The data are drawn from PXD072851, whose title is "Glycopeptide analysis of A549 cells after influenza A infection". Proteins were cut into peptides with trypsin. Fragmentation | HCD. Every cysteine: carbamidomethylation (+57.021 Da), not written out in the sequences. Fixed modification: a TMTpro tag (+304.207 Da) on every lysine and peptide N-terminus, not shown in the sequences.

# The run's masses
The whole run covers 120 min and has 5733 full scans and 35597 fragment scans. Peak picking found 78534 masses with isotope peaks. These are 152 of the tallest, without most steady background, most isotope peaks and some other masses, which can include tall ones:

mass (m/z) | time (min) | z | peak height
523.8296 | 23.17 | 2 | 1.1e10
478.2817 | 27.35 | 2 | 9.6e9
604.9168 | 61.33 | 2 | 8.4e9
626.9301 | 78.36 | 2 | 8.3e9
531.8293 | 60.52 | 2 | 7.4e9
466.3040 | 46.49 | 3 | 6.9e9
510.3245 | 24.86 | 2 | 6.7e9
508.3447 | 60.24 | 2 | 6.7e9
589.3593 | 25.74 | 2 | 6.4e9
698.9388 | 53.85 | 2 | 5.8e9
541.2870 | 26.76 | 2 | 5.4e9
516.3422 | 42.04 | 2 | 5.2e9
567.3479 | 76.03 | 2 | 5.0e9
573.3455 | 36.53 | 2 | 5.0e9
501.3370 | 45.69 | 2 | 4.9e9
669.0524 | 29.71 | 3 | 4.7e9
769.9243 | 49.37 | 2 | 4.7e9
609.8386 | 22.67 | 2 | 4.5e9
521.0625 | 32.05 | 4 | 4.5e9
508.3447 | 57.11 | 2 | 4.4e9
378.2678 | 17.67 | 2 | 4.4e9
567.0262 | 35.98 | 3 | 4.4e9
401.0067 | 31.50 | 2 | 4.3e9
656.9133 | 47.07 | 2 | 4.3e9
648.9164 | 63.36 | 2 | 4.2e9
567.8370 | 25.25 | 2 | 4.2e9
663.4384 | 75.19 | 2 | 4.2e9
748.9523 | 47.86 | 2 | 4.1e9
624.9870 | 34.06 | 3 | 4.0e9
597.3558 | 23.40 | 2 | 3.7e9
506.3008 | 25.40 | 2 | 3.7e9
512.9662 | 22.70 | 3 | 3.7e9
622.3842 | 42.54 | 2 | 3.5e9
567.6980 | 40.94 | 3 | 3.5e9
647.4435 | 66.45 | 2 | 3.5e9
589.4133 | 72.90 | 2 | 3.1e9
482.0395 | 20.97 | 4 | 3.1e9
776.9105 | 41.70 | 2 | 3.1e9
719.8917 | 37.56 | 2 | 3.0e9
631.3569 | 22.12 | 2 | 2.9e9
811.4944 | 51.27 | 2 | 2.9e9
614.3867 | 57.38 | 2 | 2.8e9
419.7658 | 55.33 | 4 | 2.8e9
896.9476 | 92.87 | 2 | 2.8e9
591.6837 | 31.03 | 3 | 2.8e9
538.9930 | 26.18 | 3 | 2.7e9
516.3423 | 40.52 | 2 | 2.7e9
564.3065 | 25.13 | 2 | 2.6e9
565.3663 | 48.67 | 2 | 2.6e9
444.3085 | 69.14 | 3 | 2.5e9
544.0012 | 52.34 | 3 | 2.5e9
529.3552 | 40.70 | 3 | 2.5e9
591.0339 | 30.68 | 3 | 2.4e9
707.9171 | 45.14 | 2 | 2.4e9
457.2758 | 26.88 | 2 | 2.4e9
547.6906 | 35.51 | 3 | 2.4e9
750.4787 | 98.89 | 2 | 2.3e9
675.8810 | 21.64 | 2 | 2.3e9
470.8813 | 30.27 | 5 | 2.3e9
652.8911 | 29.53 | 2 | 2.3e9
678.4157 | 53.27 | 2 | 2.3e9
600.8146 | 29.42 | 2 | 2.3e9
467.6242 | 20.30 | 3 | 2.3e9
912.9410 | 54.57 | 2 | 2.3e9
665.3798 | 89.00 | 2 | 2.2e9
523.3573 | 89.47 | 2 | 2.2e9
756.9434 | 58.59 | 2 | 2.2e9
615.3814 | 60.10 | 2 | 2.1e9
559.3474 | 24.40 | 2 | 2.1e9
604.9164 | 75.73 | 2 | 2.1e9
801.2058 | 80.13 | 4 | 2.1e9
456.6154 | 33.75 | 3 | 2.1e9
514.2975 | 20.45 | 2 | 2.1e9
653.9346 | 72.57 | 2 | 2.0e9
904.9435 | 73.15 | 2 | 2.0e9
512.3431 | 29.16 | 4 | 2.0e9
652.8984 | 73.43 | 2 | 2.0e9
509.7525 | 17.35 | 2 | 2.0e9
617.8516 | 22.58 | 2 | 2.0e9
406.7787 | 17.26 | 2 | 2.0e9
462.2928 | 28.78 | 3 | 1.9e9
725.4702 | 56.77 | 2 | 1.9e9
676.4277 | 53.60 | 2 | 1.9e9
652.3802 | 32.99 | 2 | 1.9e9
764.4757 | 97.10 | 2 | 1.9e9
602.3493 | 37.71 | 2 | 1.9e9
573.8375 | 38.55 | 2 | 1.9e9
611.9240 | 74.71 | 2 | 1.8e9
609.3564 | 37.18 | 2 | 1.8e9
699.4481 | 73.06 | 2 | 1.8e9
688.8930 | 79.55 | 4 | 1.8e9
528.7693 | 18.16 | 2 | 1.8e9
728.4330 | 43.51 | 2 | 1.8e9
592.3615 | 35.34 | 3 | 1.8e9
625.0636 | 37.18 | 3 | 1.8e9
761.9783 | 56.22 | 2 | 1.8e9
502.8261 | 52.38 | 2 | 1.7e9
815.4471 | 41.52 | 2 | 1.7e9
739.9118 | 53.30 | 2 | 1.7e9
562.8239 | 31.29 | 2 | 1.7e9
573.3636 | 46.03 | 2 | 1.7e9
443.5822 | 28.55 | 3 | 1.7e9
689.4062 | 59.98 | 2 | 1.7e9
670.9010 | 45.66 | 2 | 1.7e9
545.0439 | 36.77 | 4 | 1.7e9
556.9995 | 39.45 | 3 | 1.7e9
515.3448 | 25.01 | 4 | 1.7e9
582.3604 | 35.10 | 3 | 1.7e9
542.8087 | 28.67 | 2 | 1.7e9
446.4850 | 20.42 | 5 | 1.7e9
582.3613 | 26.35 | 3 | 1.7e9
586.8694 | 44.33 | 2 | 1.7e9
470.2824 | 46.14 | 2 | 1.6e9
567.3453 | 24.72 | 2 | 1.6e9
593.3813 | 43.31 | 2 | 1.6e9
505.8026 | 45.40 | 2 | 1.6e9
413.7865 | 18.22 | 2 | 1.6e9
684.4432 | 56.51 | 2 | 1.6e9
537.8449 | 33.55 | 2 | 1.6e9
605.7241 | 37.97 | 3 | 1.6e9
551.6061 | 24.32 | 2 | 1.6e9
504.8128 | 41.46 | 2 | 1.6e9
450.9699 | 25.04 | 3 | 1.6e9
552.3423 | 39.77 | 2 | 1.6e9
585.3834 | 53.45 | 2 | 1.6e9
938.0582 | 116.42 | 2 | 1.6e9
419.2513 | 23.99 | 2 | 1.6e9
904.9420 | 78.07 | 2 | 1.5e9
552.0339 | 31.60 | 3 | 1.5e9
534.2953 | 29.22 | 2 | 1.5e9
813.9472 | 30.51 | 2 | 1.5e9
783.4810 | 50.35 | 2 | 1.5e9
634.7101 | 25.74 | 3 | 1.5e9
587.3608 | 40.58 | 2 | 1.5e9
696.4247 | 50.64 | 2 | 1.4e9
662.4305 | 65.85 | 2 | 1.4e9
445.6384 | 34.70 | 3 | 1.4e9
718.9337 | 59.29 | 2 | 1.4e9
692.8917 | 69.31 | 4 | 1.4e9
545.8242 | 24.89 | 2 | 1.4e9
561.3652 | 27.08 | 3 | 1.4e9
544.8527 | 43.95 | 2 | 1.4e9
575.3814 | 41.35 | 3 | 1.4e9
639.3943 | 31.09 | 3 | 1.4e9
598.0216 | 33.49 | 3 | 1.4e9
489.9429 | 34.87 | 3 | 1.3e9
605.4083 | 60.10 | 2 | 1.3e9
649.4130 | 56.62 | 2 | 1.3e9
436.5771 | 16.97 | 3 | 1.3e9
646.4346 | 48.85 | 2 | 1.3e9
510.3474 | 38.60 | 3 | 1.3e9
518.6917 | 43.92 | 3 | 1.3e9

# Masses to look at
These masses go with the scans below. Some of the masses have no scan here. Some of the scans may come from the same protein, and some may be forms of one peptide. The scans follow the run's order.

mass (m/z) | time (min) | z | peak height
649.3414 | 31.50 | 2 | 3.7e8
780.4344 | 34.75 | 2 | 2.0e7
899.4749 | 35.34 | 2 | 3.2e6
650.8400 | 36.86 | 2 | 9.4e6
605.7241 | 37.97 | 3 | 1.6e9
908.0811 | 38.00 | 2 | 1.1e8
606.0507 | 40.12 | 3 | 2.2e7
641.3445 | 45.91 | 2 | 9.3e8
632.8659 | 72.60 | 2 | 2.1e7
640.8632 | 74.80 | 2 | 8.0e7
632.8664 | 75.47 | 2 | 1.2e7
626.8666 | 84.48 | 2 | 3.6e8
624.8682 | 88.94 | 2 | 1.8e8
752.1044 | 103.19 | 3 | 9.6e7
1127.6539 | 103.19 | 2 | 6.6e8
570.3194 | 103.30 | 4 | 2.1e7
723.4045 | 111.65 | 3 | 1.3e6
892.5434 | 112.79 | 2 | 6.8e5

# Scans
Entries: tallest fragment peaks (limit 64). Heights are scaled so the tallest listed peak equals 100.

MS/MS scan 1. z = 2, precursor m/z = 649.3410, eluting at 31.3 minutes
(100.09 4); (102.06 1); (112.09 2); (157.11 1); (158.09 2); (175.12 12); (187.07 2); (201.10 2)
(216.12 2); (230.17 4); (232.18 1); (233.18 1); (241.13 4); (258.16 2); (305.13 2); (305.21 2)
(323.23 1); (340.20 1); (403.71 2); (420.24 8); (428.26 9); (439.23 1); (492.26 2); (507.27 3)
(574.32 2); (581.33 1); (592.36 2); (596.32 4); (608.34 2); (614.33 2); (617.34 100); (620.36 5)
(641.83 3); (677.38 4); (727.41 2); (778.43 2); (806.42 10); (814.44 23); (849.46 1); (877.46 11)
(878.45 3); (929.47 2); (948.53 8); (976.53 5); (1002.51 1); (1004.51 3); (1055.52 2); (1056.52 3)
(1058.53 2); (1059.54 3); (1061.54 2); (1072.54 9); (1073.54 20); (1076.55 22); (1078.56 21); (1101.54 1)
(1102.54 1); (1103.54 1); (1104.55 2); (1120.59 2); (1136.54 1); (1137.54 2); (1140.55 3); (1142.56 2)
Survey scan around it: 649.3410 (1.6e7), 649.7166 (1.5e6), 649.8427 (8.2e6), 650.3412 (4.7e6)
Annotated peaks:
immonium E	102.06
immonium R-NH3	112.09
y1-H2O	157.11
y1-NH3	158.09
y1	175.12
y2-CH4SO	258.16
y2-NH3	305.13
intact tag	305.21
b1	420.24
y4-CH4SO	428.26
y4	492.26
b2	507.27
a3	592.36
y6-CH4SO	614.33
precursor-CH4SO++	617.34
b3	620.36
b4	677.38
y7-CH4SO	727.41
a5	778.43
b5	806.42
y8-CH4SO	814.44
a6	849.46
b6	877.46
y8	878.45
a7	948.53
b7	976.53
Matches:
#1 DSLGEAVM[Oxidation]R 0.99
Source protein: Nuclear export protein (NS2, A0A348FVA7, Influenza A virus)

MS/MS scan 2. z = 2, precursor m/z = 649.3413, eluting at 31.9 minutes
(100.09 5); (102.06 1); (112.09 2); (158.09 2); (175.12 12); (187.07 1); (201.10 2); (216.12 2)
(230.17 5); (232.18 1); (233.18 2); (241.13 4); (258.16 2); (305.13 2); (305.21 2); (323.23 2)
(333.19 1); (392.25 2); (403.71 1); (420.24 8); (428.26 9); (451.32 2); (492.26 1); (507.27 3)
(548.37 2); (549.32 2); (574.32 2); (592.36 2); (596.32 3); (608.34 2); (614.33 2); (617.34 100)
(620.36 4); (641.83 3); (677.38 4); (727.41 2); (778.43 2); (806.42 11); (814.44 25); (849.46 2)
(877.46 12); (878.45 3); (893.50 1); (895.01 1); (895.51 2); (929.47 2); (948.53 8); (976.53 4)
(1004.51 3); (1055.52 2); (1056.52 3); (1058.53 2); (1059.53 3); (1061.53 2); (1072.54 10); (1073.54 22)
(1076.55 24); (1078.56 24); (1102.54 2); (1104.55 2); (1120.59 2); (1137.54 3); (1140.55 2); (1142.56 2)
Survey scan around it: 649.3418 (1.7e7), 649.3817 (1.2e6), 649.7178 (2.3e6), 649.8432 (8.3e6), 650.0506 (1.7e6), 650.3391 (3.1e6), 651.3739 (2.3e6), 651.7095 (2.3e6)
Same precursor as scan 1. The peaks in common include scan 1's b3, b4, b5, b6, b7, y1, y4 and y8.
Annotated peaks:
immonium E	102.06
immonium R-NH3	112.09
y1-NH3	158.09
y1	175.12
y2-CH4SO	258.16
y2-NH3	305.13
intact tag	305.21
a1	392.25
b1	420.24
y4-CH4SO	428.26
y4	492.26
b2	507.27
a3	592.36
y6-CH4SO	614.33
precursor-CH4SO++	617.34
b3	620.36
b4	677.38
y7-CH4SO	727.41
a5	778.43
b5	806.42
y8-CH4SO	814.44
a6	849.46
b6	877.46
y8	878.45
a7	948.53
b7	976.53
Matches:
#1 DSLGEAVM[Oxidation]R 0.99
Source protein: Nuclear export protein (NS2, A0A348FVA7, Influenza A virus)

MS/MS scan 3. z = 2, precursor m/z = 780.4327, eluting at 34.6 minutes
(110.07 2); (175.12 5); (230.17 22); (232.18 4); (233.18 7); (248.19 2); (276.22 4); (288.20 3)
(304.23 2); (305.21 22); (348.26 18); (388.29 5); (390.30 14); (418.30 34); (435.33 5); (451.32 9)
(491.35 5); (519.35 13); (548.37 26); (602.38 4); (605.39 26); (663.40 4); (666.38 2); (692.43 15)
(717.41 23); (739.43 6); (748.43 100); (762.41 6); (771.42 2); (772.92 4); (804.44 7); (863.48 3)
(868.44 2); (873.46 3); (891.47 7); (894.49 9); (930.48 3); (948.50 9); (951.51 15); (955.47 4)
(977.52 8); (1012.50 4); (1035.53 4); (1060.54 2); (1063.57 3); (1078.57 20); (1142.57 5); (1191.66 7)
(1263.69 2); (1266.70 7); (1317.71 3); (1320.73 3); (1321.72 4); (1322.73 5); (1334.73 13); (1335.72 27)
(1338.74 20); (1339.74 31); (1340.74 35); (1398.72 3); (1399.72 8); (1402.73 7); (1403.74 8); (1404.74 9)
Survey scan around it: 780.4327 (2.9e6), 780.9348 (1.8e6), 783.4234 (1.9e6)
Annotated peaks:
intact tag	305.21
a1	390.30
b1	418.30
y1	451.32
a2	491.35
b2	519.35
y2	548.37
b3-CH4SO	602.38
y3	605.39
b3	666.38
y4	692.43
b4-CH4SO	717.41
precursor-CH4SO++	748.43
precursor-H2O++	771.42
b5-CH4SO	804.44
b5	868.44
b6-CH4SO	891.47
y6	894.49
b7-CH4SO	948.50
b6	955.47
y7-CH4SO	977.52
b7	1012.50
y8-CH4SO	1078.57
y8	1142.57
Matches:
#1 LTM[Oxidation]DSSGPK 0.99
Source protein: Stress-70 protein, mitochondrial (HSPA9, P38646)

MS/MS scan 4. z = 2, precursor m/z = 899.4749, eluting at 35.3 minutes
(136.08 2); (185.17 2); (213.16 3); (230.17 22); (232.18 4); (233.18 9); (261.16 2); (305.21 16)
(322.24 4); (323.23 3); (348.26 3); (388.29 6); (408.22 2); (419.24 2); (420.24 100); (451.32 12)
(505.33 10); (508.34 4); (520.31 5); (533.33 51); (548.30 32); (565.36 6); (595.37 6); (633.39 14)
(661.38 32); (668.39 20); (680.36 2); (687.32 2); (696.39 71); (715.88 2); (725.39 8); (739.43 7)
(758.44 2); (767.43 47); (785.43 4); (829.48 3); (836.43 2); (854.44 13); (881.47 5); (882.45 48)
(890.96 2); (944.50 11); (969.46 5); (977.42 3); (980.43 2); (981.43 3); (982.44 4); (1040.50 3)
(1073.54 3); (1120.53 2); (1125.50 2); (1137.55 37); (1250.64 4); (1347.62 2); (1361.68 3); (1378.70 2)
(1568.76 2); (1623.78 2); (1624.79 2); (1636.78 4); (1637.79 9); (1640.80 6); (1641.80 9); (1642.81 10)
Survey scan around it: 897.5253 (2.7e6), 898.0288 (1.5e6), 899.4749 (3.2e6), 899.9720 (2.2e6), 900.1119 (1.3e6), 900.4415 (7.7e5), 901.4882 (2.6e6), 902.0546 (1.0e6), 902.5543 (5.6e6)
Annotated peaks:
intact tag	305.21
b1	420.24
y1	451.32
a2	520.31
b2	548.30
y2	565.36
a3	633.39
b3	661.38
y3	725.39
b4	758.44
b5	829.48
y4-H2O	836.43
y4	854.44
precursor-NH3++	890.96
b6	944.50
y5	969.46
y6	1040.50
b7	1073.54
y7-NH3	1120.53
y7	1137.55
y8	1250.64
b9	1347.62
y9-NH3	1361.68
y9	1378.70
Matches:
#1 DQLPADECNK 0.90
Source protein: Stress-70 protein, mitochondrial (HSPA9, P38646)

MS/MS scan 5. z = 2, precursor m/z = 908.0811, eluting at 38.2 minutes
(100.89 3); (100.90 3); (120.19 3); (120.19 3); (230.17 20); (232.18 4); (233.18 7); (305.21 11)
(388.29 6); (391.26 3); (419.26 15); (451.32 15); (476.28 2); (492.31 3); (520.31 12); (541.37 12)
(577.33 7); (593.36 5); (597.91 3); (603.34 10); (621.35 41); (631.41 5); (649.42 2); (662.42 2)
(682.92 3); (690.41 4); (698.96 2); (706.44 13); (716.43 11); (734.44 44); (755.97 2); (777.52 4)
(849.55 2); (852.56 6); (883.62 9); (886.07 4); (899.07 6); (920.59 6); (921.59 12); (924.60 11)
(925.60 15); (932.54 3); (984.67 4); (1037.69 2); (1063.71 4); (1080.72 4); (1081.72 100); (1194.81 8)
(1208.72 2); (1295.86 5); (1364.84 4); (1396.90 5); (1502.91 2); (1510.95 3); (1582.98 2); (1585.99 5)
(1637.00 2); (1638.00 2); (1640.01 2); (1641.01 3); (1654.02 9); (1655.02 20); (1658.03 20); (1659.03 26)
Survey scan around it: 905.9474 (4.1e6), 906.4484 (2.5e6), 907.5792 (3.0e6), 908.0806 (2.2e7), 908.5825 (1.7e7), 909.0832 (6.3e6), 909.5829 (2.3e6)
Annotated peaks:
intact tag	305.21
a1	391.26
b1	419.26
y1	451.32
a2	492.31
b2	520.31
y4++	541.37
a3	593.36
y5++	597.91
b3-H2O	603.34
b3	621.35
internal-PTK	631.41
b7++	682.92
y7++	698.96
a4	706.44
b4-H2O	716.43
b4	734.44
y2	883.62
precursor-H2O++	899.07
b6	932.54
y3	984.67
y4-H2O	1063.71
y4	1081.72
y5	1194.81
y6	1295.86
b7	1364.84
y7	1396.90
Matches:
#1 NTTIPTKK 0.99
Source protein: Stress-70 protein, mitochondrial (HSPA9, P38646)

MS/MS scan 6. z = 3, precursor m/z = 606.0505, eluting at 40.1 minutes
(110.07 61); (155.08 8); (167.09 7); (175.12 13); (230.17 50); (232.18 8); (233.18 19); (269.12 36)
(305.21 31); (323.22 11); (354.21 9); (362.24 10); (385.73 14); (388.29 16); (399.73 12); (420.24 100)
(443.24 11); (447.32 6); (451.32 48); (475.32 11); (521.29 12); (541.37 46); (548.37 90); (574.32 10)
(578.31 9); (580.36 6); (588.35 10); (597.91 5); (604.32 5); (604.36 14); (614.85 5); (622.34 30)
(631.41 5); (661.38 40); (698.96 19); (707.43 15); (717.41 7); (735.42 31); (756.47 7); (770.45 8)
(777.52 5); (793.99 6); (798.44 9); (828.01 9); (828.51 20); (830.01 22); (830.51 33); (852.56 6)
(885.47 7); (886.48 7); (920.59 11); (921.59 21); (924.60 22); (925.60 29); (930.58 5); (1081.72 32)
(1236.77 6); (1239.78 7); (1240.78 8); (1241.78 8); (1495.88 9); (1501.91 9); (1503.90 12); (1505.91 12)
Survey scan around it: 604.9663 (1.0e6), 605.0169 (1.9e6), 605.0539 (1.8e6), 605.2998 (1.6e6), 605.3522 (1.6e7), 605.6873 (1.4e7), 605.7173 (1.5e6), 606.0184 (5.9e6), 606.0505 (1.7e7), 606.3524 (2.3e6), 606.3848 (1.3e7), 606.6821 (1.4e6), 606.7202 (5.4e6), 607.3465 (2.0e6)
Compared with scan 5, this peptide measures about 0.98 Da heavier. Shared peaks include that scan's y1, y4, y4++, y5++ and y7++. Shifted by that mass: scan 5's b1 to 420.24, b2 to 521.29, b3 to 622.34, b4 to 735.42.
Annotated peaks:
intact tag	305.21
b1	420.24
y1	451.32
b2	521.29
y4++	541.37
y5++	597.91
b3-H2O	604.32
b3	622.34
internal-PTK	631.41
y7++	698.96
a4	707.43
b4-H2O	717.41
b4	735.42
y4	1081.72
Matches:
#1 N[Deamidated]TTIPTKK 0.99
Source protein: Stress-70 protein, mitochondrial (HSPA9, P38646)

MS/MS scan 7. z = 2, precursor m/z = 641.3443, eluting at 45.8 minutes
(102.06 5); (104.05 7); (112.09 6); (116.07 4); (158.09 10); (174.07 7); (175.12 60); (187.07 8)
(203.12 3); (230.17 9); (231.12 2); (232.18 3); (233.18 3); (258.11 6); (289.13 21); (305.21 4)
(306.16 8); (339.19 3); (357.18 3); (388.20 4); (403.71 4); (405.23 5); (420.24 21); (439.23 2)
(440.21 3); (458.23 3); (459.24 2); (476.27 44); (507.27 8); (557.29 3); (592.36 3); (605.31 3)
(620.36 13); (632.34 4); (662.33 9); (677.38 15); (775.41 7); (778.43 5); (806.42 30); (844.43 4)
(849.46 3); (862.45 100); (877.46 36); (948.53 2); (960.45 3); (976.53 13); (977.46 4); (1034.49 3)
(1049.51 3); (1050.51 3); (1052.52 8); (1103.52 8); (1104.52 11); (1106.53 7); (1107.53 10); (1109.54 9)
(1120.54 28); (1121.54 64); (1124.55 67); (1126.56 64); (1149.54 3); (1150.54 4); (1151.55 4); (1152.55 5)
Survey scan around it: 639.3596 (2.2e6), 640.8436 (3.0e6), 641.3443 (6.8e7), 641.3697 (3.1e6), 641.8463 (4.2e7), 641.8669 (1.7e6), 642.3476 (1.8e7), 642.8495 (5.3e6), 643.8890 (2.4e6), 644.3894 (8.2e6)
Against scan 1, the neutral mass is about 15.99 Da lighter. Shared peaks include that scan's b1, b2, b3, b4, b5, b6, b7 and y1. Shifted by that mass: scan 1's y4 to 476.27, y8 to 862.45.
Annotated peaks:
immonium E	102.06
immonium M	104.05
immonium R-NH3	112.09
y1-NH3	158.09
y1	175.12
internal-GE	187.07
internal-VM-CO	203.12
internal-VM	231.12
internal-GEA	258.11
y2-NH3	289.13
intact tag	305.21
y2	306.16
internal-GEAV	357.18
y3-NH3	388.20
y3	405.23
b1	420.24
y4-NH3	459.24
y4	476.27
b2	507.27
a3	592.36
y5	605.31
b3	620.36
precursor-H2O++	632.34
y6	662.33
b4	677.38
y7	775.41
a5	778.43
b5	806.42
y8-H2O	844.43
a6	849.46
y8	862.45
b6	877.46
a7	948.53
b7	976.53
Matches:
#1 DSLGEAVMR 0.99
Source protein: Nuclear export protein (NS2, A0A348FVA7, Influenza A virus)

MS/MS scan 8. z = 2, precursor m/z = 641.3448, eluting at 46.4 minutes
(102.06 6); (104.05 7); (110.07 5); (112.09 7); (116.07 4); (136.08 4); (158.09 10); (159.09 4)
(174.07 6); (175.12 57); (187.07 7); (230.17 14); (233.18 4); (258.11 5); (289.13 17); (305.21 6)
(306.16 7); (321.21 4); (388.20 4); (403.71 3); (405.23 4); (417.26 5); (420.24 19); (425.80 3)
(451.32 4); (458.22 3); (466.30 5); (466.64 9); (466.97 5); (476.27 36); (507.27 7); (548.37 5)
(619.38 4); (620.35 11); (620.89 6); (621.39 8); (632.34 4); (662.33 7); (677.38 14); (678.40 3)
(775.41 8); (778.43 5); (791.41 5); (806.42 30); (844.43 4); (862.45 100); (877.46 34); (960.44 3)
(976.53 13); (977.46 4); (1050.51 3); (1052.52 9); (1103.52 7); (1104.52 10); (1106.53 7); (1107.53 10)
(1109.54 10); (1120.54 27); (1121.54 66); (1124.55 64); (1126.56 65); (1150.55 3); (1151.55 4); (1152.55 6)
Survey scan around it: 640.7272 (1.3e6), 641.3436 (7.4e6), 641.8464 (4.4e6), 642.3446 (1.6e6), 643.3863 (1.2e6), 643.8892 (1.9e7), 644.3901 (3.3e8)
The same precursor as scan 7. Shared peaks include that scan's b7, y1, y2, y3, y4, y6, y7 and y8.
Annotated peaks:
immonium E	102.06
immonium M	104.05
immonium R-NH3	112.09
y1-NH3	158.09
y1	175.12
internal-GE	187.07
internal-GEA	258.11
y2-NH3	289.13
intact tag	305.21
y2	306.16
y3-NH3	388.20
y3	405.23
b1	420.24
y4	476.27
b2	507.27
b3	620.35
precursor-H2O++	632.34
y6	662.33
b4	677.38
y7	775.41
a5	778.43
b5	806.42
y8-H2O	844.43
y8	862.45
b6	877.46
b7	976.53
Matches:
#1 DSLGEAVMR 0.99
Source protein: Nuclear export protein (NS2, A0A348FVA7, Influenza A virus)

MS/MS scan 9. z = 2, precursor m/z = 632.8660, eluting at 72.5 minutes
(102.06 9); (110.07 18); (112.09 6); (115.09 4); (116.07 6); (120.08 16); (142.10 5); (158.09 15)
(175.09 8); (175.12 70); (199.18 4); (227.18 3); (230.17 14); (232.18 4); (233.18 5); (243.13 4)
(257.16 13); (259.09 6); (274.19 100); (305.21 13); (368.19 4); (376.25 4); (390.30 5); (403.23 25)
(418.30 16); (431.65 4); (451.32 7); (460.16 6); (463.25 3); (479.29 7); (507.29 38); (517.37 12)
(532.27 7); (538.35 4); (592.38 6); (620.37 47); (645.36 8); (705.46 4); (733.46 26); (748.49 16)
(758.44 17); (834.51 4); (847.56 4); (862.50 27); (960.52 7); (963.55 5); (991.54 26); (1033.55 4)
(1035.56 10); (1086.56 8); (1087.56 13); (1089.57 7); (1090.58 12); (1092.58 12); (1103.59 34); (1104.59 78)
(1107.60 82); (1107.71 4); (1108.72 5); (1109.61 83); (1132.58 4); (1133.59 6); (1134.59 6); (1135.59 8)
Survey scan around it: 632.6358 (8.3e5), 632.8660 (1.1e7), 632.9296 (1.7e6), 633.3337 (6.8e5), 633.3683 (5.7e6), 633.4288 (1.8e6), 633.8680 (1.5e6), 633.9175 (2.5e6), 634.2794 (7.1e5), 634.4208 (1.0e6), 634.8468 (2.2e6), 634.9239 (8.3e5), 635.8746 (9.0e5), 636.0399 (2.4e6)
Annotated peaks:
immonium E	102.06
immonium R-NH3	112.09
y1-NH3	158.09
y1	175.12
internal-LI-CO	199.18
internal-LI	227.18
internal-IE	243.13
y2-NH3	257.16
internal-EE	259.09
y2	274.19
intact tag	305.21
y3	403.23
a1	479.29
b1	507.29
y4	532.27
a2	592.38
b2	620.37
y5	645.36
a3	705.46
b3	733.46
y6	758.44
a4	834.51
b4	862.50
a5	963.55
b5	991.54
Matches:
#1 W[Oxidation]LIEEVR 0.90
Source protein: Nuclear export protein (NS2, A0A348FVA7, Influenza A virus)

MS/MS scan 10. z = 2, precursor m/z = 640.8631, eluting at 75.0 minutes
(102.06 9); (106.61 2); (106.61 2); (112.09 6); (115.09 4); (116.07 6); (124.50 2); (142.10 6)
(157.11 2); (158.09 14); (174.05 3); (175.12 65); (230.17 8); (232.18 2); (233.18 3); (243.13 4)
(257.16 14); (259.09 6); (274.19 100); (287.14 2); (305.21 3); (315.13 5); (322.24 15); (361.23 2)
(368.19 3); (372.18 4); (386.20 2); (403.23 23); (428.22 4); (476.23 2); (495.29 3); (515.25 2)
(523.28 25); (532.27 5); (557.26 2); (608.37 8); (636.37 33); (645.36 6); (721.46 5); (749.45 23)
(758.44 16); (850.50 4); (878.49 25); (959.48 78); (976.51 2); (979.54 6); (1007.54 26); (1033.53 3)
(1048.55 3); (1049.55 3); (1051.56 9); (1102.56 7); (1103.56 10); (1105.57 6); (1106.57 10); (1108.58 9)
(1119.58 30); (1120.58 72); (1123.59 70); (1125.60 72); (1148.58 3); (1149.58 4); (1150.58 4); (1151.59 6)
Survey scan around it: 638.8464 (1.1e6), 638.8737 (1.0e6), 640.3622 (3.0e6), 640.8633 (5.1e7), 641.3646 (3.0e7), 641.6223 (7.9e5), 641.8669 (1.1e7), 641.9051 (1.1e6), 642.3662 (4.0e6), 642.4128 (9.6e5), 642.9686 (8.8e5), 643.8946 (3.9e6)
Compared with scan 9, this peptide measures about 15.99 Da heavier. The peaks in common include scan 9's y1, y2, y3, y4, y5 and y6. Moved by the same mass: that scan's b1 to 523.28, b2 to 636.37, b3 to 749.45, b4 to 878.49, b5 to 1007.54.
Annotated peaks:
immonium E	102.06
immonium R-NH3	112.09
y1-H2O	157.11
y1-NH3	158.09
y1	175.12
internal-IE	243.13
y2-NH3	257.16
internal-EE	259.09
y2	274.19
intact tag	305.21
internal-IEE	372.18
y3-NH3	386.20
y3	403.23
a1	495.29
y4-NH3	515.25
b1	523.28
y4	532.27
a2	608.37
b2	636.37
y5	645.36
a3	721.46
b3	749.45
y6	758.44
a4	850.50
b4	878.49
a5	979.54
b5	1007.54
Matches:
#1 W[Dioxidation]LIEEVR 0.90
Source protein: Nuclear export protein (NS2, A0A348FVA7, Influenza A virus)

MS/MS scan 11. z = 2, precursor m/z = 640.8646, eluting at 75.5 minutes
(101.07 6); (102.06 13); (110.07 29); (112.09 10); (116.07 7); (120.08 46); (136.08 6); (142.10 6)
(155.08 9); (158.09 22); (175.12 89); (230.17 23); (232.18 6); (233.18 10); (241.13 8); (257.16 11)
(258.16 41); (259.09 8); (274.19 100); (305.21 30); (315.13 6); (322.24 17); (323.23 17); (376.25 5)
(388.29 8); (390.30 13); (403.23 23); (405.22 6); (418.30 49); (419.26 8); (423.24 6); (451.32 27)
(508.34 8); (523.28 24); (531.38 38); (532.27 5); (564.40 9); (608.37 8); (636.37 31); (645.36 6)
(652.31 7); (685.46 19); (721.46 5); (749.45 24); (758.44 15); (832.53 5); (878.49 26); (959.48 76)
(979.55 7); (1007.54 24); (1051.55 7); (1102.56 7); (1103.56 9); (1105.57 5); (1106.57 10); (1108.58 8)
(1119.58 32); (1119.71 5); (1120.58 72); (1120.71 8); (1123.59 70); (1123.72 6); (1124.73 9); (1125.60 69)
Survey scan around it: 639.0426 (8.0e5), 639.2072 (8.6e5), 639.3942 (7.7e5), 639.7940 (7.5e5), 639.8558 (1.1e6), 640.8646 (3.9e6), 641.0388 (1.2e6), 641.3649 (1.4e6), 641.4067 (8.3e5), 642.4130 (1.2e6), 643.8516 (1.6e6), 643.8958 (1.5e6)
Same precursor as scan 10. Recurring here: scan 10's b4, b5, y1, y2, y3, y4, y5 and y6.
Annotated peaks:
immonium E	102.06
immonium R-NH3	112.09
y1-NH3	158.09
y1	175.12
y2-NH3	257.16
y2	274.19
intact tag	305.21
y3	403.23
b1	523.28
y4	532.27
a2	608.37
b2	636.37
y5	645.36
a3	721.46
b3	749.45
y6	758.44
b4	878.49
a5	979.55
b5	1007.54
Matches:
#1 W[Dioxidation]LIEEVR 0.90
Source protein: Nuclear export protein (NS2, A0A348FVA7, Influenza A virus)

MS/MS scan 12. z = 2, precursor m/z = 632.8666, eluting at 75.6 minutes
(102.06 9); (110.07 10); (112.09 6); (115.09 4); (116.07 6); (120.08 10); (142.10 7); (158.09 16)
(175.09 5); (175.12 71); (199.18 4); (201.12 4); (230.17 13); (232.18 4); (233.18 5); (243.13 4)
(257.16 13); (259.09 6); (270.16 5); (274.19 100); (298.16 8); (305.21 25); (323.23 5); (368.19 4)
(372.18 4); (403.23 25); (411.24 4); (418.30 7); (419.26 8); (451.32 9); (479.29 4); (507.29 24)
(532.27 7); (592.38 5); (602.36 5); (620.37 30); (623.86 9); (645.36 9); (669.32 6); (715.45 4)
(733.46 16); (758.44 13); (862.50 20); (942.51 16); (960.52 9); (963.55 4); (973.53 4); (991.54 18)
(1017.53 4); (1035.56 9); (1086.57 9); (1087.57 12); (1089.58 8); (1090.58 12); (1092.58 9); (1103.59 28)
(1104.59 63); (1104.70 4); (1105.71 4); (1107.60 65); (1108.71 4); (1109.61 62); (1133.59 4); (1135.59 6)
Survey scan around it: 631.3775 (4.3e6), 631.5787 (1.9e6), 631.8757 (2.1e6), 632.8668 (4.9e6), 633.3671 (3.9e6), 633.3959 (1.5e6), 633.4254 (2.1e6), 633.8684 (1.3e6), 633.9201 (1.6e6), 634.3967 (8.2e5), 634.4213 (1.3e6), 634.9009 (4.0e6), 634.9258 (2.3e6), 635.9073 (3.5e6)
Same precursor as scan 9, but 3 min later. The peaks in common include that scan's b4, b5, y1, y2, y3, y4, y5 and y6.
Annotated peaks:
immonium E	102.06
immonium R-NH3	112.09
y1-NH3	158.09
y1	175.12
internal-IE	243.13
y2-NH3	257.16
internal-EE	259.09
y2	274.19
intact tag	305.21
internal-IEE	372.18
y3	403.23
a1	479.29
b1	507.29
y4	532.27
a2	592.38
b2-H2O	602.36
b2	620.37
precursor-H2O++	623.86
y5	645.36
b3-H2O	715.45
b3	733.46
y6	758.44
b4	862.50
a5	963.55
b5-H2O	973.53
b5	991.54
Matches:
#1 W[Oxidation]LIEEVR 0.90
Source protein: Nuclear export protein (NS2, A0A348FVA7, Influenza A virus)

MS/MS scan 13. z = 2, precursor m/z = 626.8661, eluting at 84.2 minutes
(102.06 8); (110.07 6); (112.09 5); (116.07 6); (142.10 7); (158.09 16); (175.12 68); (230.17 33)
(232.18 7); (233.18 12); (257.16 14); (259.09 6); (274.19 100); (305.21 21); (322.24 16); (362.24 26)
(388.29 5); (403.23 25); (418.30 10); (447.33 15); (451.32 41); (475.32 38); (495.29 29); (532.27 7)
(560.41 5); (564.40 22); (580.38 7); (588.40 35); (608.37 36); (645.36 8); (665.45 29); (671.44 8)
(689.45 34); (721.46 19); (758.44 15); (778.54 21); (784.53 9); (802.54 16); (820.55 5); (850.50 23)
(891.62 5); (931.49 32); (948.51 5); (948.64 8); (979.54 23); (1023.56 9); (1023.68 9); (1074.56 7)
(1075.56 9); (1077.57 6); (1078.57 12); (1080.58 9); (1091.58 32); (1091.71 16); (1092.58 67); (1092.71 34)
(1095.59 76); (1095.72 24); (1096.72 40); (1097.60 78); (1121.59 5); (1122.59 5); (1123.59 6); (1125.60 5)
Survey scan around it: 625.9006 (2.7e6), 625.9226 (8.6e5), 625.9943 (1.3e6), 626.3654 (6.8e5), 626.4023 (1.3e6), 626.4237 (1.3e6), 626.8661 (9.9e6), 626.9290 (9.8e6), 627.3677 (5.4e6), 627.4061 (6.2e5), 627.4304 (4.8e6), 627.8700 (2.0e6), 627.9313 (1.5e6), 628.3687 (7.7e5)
Relative to scan 9, this peptide measures about 12.00 Da lighter. Recurring here: that scan's y1, y2, y3, y4, y5 and y6. Moved by the same mass: that scan's b1 to 495.29, b2 to 608.37, b3 to 721.46, b4 to 850.50, b5 to 979.54.
Annotated peaks:
immonium E	102.06
immonium R-NH3	112.09
y1-NH3	158.09
y1	175.12
y2-NH3	257.16
y2	274.19
intact tag	305.21
y3	403.23
b1	495.29
y4	532.27
a2	580.38
b2	608.37
y5	645.36
b3	721.46
y6	758.44
b4	850.50
b5	979.54
Matches:
#1 W[Trp->Kynurenin]LIEEVR 0.90
Source protein: Nuclear export protein (NS2, A0A348FVA7, Influenza A virus)

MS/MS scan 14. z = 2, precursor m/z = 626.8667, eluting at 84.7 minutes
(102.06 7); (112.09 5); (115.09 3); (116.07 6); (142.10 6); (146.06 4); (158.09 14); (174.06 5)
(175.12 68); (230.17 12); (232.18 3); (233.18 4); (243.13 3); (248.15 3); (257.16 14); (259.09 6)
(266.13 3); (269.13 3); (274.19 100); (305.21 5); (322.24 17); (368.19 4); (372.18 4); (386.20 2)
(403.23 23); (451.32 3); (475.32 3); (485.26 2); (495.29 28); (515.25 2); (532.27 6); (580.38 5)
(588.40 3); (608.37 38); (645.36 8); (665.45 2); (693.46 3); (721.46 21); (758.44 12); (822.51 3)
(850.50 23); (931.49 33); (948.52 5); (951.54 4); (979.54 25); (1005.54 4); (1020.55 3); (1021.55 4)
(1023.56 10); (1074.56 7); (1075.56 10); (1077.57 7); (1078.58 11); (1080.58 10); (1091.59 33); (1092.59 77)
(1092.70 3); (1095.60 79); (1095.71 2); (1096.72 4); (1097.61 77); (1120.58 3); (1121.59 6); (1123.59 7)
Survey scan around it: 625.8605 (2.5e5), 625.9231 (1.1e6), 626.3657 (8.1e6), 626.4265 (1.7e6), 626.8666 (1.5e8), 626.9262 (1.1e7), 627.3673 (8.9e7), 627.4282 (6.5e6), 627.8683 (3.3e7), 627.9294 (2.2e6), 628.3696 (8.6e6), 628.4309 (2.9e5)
The same precursor as scan 13. Shared peaks include scan 13's b4, b5, y1, y2, y3, y4, y5 and y6.
Annotated peaks:
immonium E	102.06
immonium R-NH3	112.09
y1-NH3	158.09
y1	175.12
internal-IE	243.13
y2-NH3	257.16
internal-EE	259.09
y2	274.19
intact tag	305.21
internal-IEE	372.18
y3-NH3	386.20
y3	403.23
internal-LIEE	485.26
b1	495.29
y4-NH3	515.25
y4	532.27
a2	580.38
b2	608.37
y5	645.36
a3	693.46
b3	721.46
y6	758.44
a4	822.51
b4	850.50
a5	951.54
b5	979.54
Matches:
#1 W[Trp->Kynurenin]LIEEVR 0.90
Source protein: Nuclear export protein (NS2, A0A348FVA7, Influenza A virus)

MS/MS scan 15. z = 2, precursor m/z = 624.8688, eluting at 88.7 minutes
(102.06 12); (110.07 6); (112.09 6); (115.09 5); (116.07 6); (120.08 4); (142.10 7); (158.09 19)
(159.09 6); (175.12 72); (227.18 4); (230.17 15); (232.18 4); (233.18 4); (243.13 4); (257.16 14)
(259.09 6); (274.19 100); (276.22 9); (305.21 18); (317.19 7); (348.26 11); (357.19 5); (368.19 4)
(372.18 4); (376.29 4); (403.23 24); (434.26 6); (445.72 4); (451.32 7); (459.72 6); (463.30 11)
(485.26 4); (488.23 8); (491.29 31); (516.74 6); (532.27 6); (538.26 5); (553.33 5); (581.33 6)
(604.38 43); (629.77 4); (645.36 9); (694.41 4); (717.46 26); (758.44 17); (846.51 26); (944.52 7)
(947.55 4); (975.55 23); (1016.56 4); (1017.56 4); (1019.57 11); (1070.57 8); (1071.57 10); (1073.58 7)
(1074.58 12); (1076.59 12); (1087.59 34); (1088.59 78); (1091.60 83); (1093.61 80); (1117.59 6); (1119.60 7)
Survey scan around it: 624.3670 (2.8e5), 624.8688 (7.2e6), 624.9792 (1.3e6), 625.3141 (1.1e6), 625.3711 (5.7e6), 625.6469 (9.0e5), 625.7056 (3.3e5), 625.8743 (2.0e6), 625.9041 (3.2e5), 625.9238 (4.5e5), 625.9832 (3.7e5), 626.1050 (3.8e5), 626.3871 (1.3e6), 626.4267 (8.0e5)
Against scan 13, this peptide measures about 3.99 Da lighter. The peaks in common include that scan's y1, y2, y3, y4, y5 and y6. Moved by the same mass: scan 13's b1 to 491.29, b2 to 604.38, b3 to 717.46, b4 to 846.51, b5 to 975.55.
Annotated peaks:
immonium E	102.06
immonium R-NH3	112.09
y1-NH3	158.09
immonium W	159.09
y1	175.12
internal-LI	227.18
internal-IE	243.13
y2-NH3	257.16
internal-EE	259.09
y2	274.19
intact tag	305.21
internal-IEE	372.18
y3	403.23
a1	463.30
internal-LIEE	485.26
b1	491.29
y4	532.27
b2	604.38
y5	645.36
b3	717.46
y6	758.44
b4	846.51
a5	947.55
b5	975.55
Matches:
#1 WLIEEVR 0.99
Source protein: Nuclear export protein (NS2, A0A348FVA7, Influenza A virus)

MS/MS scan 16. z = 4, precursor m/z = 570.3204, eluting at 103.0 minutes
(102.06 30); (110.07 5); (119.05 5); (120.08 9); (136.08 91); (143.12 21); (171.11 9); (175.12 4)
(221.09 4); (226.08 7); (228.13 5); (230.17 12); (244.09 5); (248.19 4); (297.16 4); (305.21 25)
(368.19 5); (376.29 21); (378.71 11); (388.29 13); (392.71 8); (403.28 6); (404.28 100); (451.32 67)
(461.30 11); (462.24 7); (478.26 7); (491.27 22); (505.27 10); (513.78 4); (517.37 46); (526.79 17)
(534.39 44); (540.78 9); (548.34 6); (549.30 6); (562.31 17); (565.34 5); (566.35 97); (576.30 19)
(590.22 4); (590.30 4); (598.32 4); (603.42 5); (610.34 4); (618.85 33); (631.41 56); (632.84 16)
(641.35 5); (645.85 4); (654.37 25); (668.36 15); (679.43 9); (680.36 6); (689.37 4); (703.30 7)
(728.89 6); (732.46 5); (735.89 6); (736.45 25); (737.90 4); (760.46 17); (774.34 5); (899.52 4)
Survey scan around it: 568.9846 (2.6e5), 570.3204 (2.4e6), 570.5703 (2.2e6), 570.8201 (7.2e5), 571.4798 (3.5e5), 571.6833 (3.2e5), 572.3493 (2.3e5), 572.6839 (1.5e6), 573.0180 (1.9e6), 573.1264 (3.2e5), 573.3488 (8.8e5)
Annotated peaks: no ion series assigned
Matches: no peptide assigned

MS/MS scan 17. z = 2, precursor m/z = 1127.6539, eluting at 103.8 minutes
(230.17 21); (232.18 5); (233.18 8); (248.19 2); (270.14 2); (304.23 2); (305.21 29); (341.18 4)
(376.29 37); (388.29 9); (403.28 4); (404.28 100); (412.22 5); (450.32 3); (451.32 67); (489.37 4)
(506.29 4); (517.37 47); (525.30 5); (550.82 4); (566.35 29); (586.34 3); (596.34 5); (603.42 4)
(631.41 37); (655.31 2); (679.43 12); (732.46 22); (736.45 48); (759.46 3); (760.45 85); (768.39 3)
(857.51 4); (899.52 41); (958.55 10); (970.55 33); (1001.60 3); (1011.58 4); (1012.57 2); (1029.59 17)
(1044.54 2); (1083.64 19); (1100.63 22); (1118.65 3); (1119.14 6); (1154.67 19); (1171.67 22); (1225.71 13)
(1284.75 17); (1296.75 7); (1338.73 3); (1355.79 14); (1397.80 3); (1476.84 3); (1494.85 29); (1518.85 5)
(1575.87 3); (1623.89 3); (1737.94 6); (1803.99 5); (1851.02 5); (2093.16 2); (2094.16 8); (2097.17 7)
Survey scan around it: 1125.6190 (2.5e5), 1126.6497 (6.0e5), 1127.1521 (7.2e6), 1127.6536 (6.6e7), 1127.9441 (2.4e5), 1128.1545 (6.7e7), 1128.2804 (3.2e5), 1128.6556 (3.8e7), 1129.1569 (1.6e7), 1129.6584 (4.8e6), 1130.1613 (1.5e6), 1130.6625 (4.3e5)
Annotated peaks:
internal-PTA	270.14
intact tag	305.21
internal-PTAA	341.18
a1	376.29
b1	404.28
internal-PTAAA	412.22
y1	451.32
a2	489.37
b2	517.37
internal-PTAAAL	525.30
y2	566.35
a3	603.42
b3	631.41
y3	679.43
a4	732.46
y4	736.45
b4	760.45
b5	857.51
y5	899.52
b6	958.55
y6	970.55
a7	1001.60
b7-H2O	1011.58
b7-NH3	1012.57
b7	1029.59
y7	1083.64
b8	1100.63
precursor-H2O++	1118.65
precursor-NH3++	1119.14
y8	1154.67
b9	1171.67
y9	1225.71
b10	1284.75
y10	1296.75
b11	1355.79
y11	1397.80
y12-H2O	1476.84
y12	1494.85
b12	1518.85
b13	1575.87
y13	1623.89
y14	1737.94
b15	1803.99
y15	1851.02
Matches:
#1 VINEPTAAALAYGLDK 0.99
Source protein: Stress-70 protein, mitochondrial (HSPA9, P38646)

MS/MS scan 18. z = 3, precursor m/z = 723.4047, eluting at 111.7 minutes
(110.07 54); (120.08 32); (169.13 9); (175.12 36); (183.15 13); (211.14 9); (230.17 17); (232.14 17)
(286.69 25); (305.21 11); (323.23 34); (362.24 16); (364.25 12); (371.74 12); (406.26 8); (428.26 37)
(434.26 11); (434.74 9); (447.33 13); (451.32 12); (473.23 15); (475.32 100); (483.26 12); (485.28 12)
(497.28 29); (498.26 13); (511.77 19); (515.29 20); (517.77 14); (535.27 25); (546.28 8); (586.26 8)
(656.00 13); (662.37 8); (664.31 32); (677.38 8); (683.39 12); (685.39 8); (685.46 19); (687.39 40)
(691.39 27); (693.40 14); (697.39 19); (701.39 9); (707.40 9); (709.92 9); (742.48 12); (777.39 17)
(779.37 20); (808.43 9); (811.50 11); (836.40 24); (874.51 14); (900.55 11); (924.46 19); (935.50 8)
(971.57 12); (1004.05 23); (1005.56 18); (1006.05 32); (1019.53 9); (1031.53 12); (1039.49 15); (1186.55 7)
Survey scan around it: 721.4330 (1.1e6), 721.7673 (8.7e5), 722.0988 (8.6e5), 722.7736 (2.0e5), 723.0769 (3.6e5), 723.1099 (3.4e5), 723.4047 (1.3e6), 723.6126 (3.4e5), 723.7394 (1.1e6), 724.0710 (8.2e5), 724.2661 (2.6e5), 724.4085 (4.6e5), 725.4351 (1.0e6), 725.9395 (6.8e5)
Annotated peaks: no ion series assigned
Matches: no confident match

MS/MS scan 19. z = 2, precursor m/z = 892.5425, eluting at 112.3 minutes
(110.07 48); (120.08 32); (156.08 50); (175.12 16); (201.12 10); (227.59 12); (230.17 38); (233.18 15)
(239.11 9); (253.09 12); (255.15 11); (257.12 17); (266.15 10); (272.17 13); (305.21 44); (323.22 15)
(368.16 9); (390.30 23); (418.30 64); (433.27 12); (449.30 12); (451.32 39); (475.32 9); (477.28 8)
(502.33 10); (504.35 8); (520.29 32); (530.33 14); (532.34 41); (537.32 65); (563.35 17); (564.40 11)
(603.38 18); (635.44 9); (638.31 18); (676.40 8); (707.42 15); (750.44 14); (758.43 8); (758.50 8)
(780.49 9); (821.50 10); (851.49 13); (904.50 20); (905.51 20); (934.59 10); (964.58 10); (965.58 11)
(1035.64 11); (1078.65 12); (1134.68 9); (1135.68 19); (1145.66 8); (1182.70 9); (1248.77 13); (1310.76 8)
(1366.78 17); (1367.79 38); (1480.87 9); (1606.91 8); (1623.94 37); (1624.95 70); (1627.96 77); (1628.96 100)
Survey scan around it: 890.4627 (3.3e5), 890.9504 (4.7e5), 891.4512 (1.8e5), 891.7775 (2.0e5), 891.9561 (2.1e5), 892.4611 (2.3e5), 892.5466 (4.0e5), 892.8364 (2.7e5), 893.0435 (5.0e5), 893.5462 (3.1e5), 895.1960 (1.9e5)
Annotated peaks:
immonium F	120.08
y1	175.12
y2-NH3	255.15
internal-PPA	266.15
y2	272.17
intact tag	305.21
a1	390.30
b1	418.30
b2	475.32
y5-NH3	520.29
y5	537.32
b3	603.38
y7	707.42
b4	750.44
b5	851.49
b6	964.58
b6 13C	965.58
b8	1134.68
y13	1366.78
Matches:
#1 LGQFTLIGIPPAPR 0.99
Source protein: Stress-70 protein, mitochondrial (HSPA9, P38646)

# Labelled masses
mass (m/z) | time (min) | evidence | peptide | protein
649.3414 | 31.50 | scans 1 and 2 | DSLGEAVM[Oxidation]R | NS2
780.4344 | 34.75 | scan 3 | LTM[Oxidation]DSSGPK | HSPA9
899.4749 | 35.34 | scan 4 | DQLPADECNK | HSPA9
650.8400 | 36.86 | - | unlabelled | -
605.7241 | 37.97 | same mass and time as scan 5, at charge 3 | NTTIPTKK | HSPA9
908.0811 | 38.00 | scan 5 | NTTIPTKK | HSPA9
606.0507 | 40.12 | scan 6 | N[Deamidated]TTIPTKK | HSPA9
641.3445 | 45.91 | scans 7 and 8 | DSLGEAVMR | NS2
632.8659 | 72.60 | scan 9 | W[Oxidation]LIEEVR | NS2
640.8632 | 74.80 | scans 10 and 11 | W[Dioxidation]LIEEVR | NS2
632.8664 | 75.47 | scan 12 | W[Oxidation]LIEEVR | NS2
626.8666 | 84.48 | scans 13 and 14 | W[Trp->Kynurenin]LIEEVR | NS2
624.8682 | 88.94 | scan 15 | WLIEEVR | NS2
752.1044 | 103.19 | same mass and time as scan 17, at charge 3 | VINEPTAAALAYGLDK | HSPA9
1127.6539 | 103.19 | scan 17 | VINEPTAAALAYGLDK | HSPA9
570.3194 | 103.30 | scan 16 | unlabelled | -
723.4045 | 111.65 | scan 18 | unlabelled | -
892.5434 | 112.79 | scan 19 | LGQFTLIGIPPAPR | HSPA9

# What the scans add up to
- Scans 1, 2, 7, 8, 9, 10, 11, 12, 13, 14 and 15: 2 peptides of Nuclear export protein (NS2, A0A348FVA7, Influenza A virus). These scans cover residues 48-56 and 83-89 of its 126 residues.
- Scans 3, 4, 5, 6, 17 and 19: 5 peptides of Stress-70 protein, mitochondrial (HSPA9, P38646). These scans cover residues 219-234, 332-340, 461-468, 500-513 and 601-610 of its 679 residues.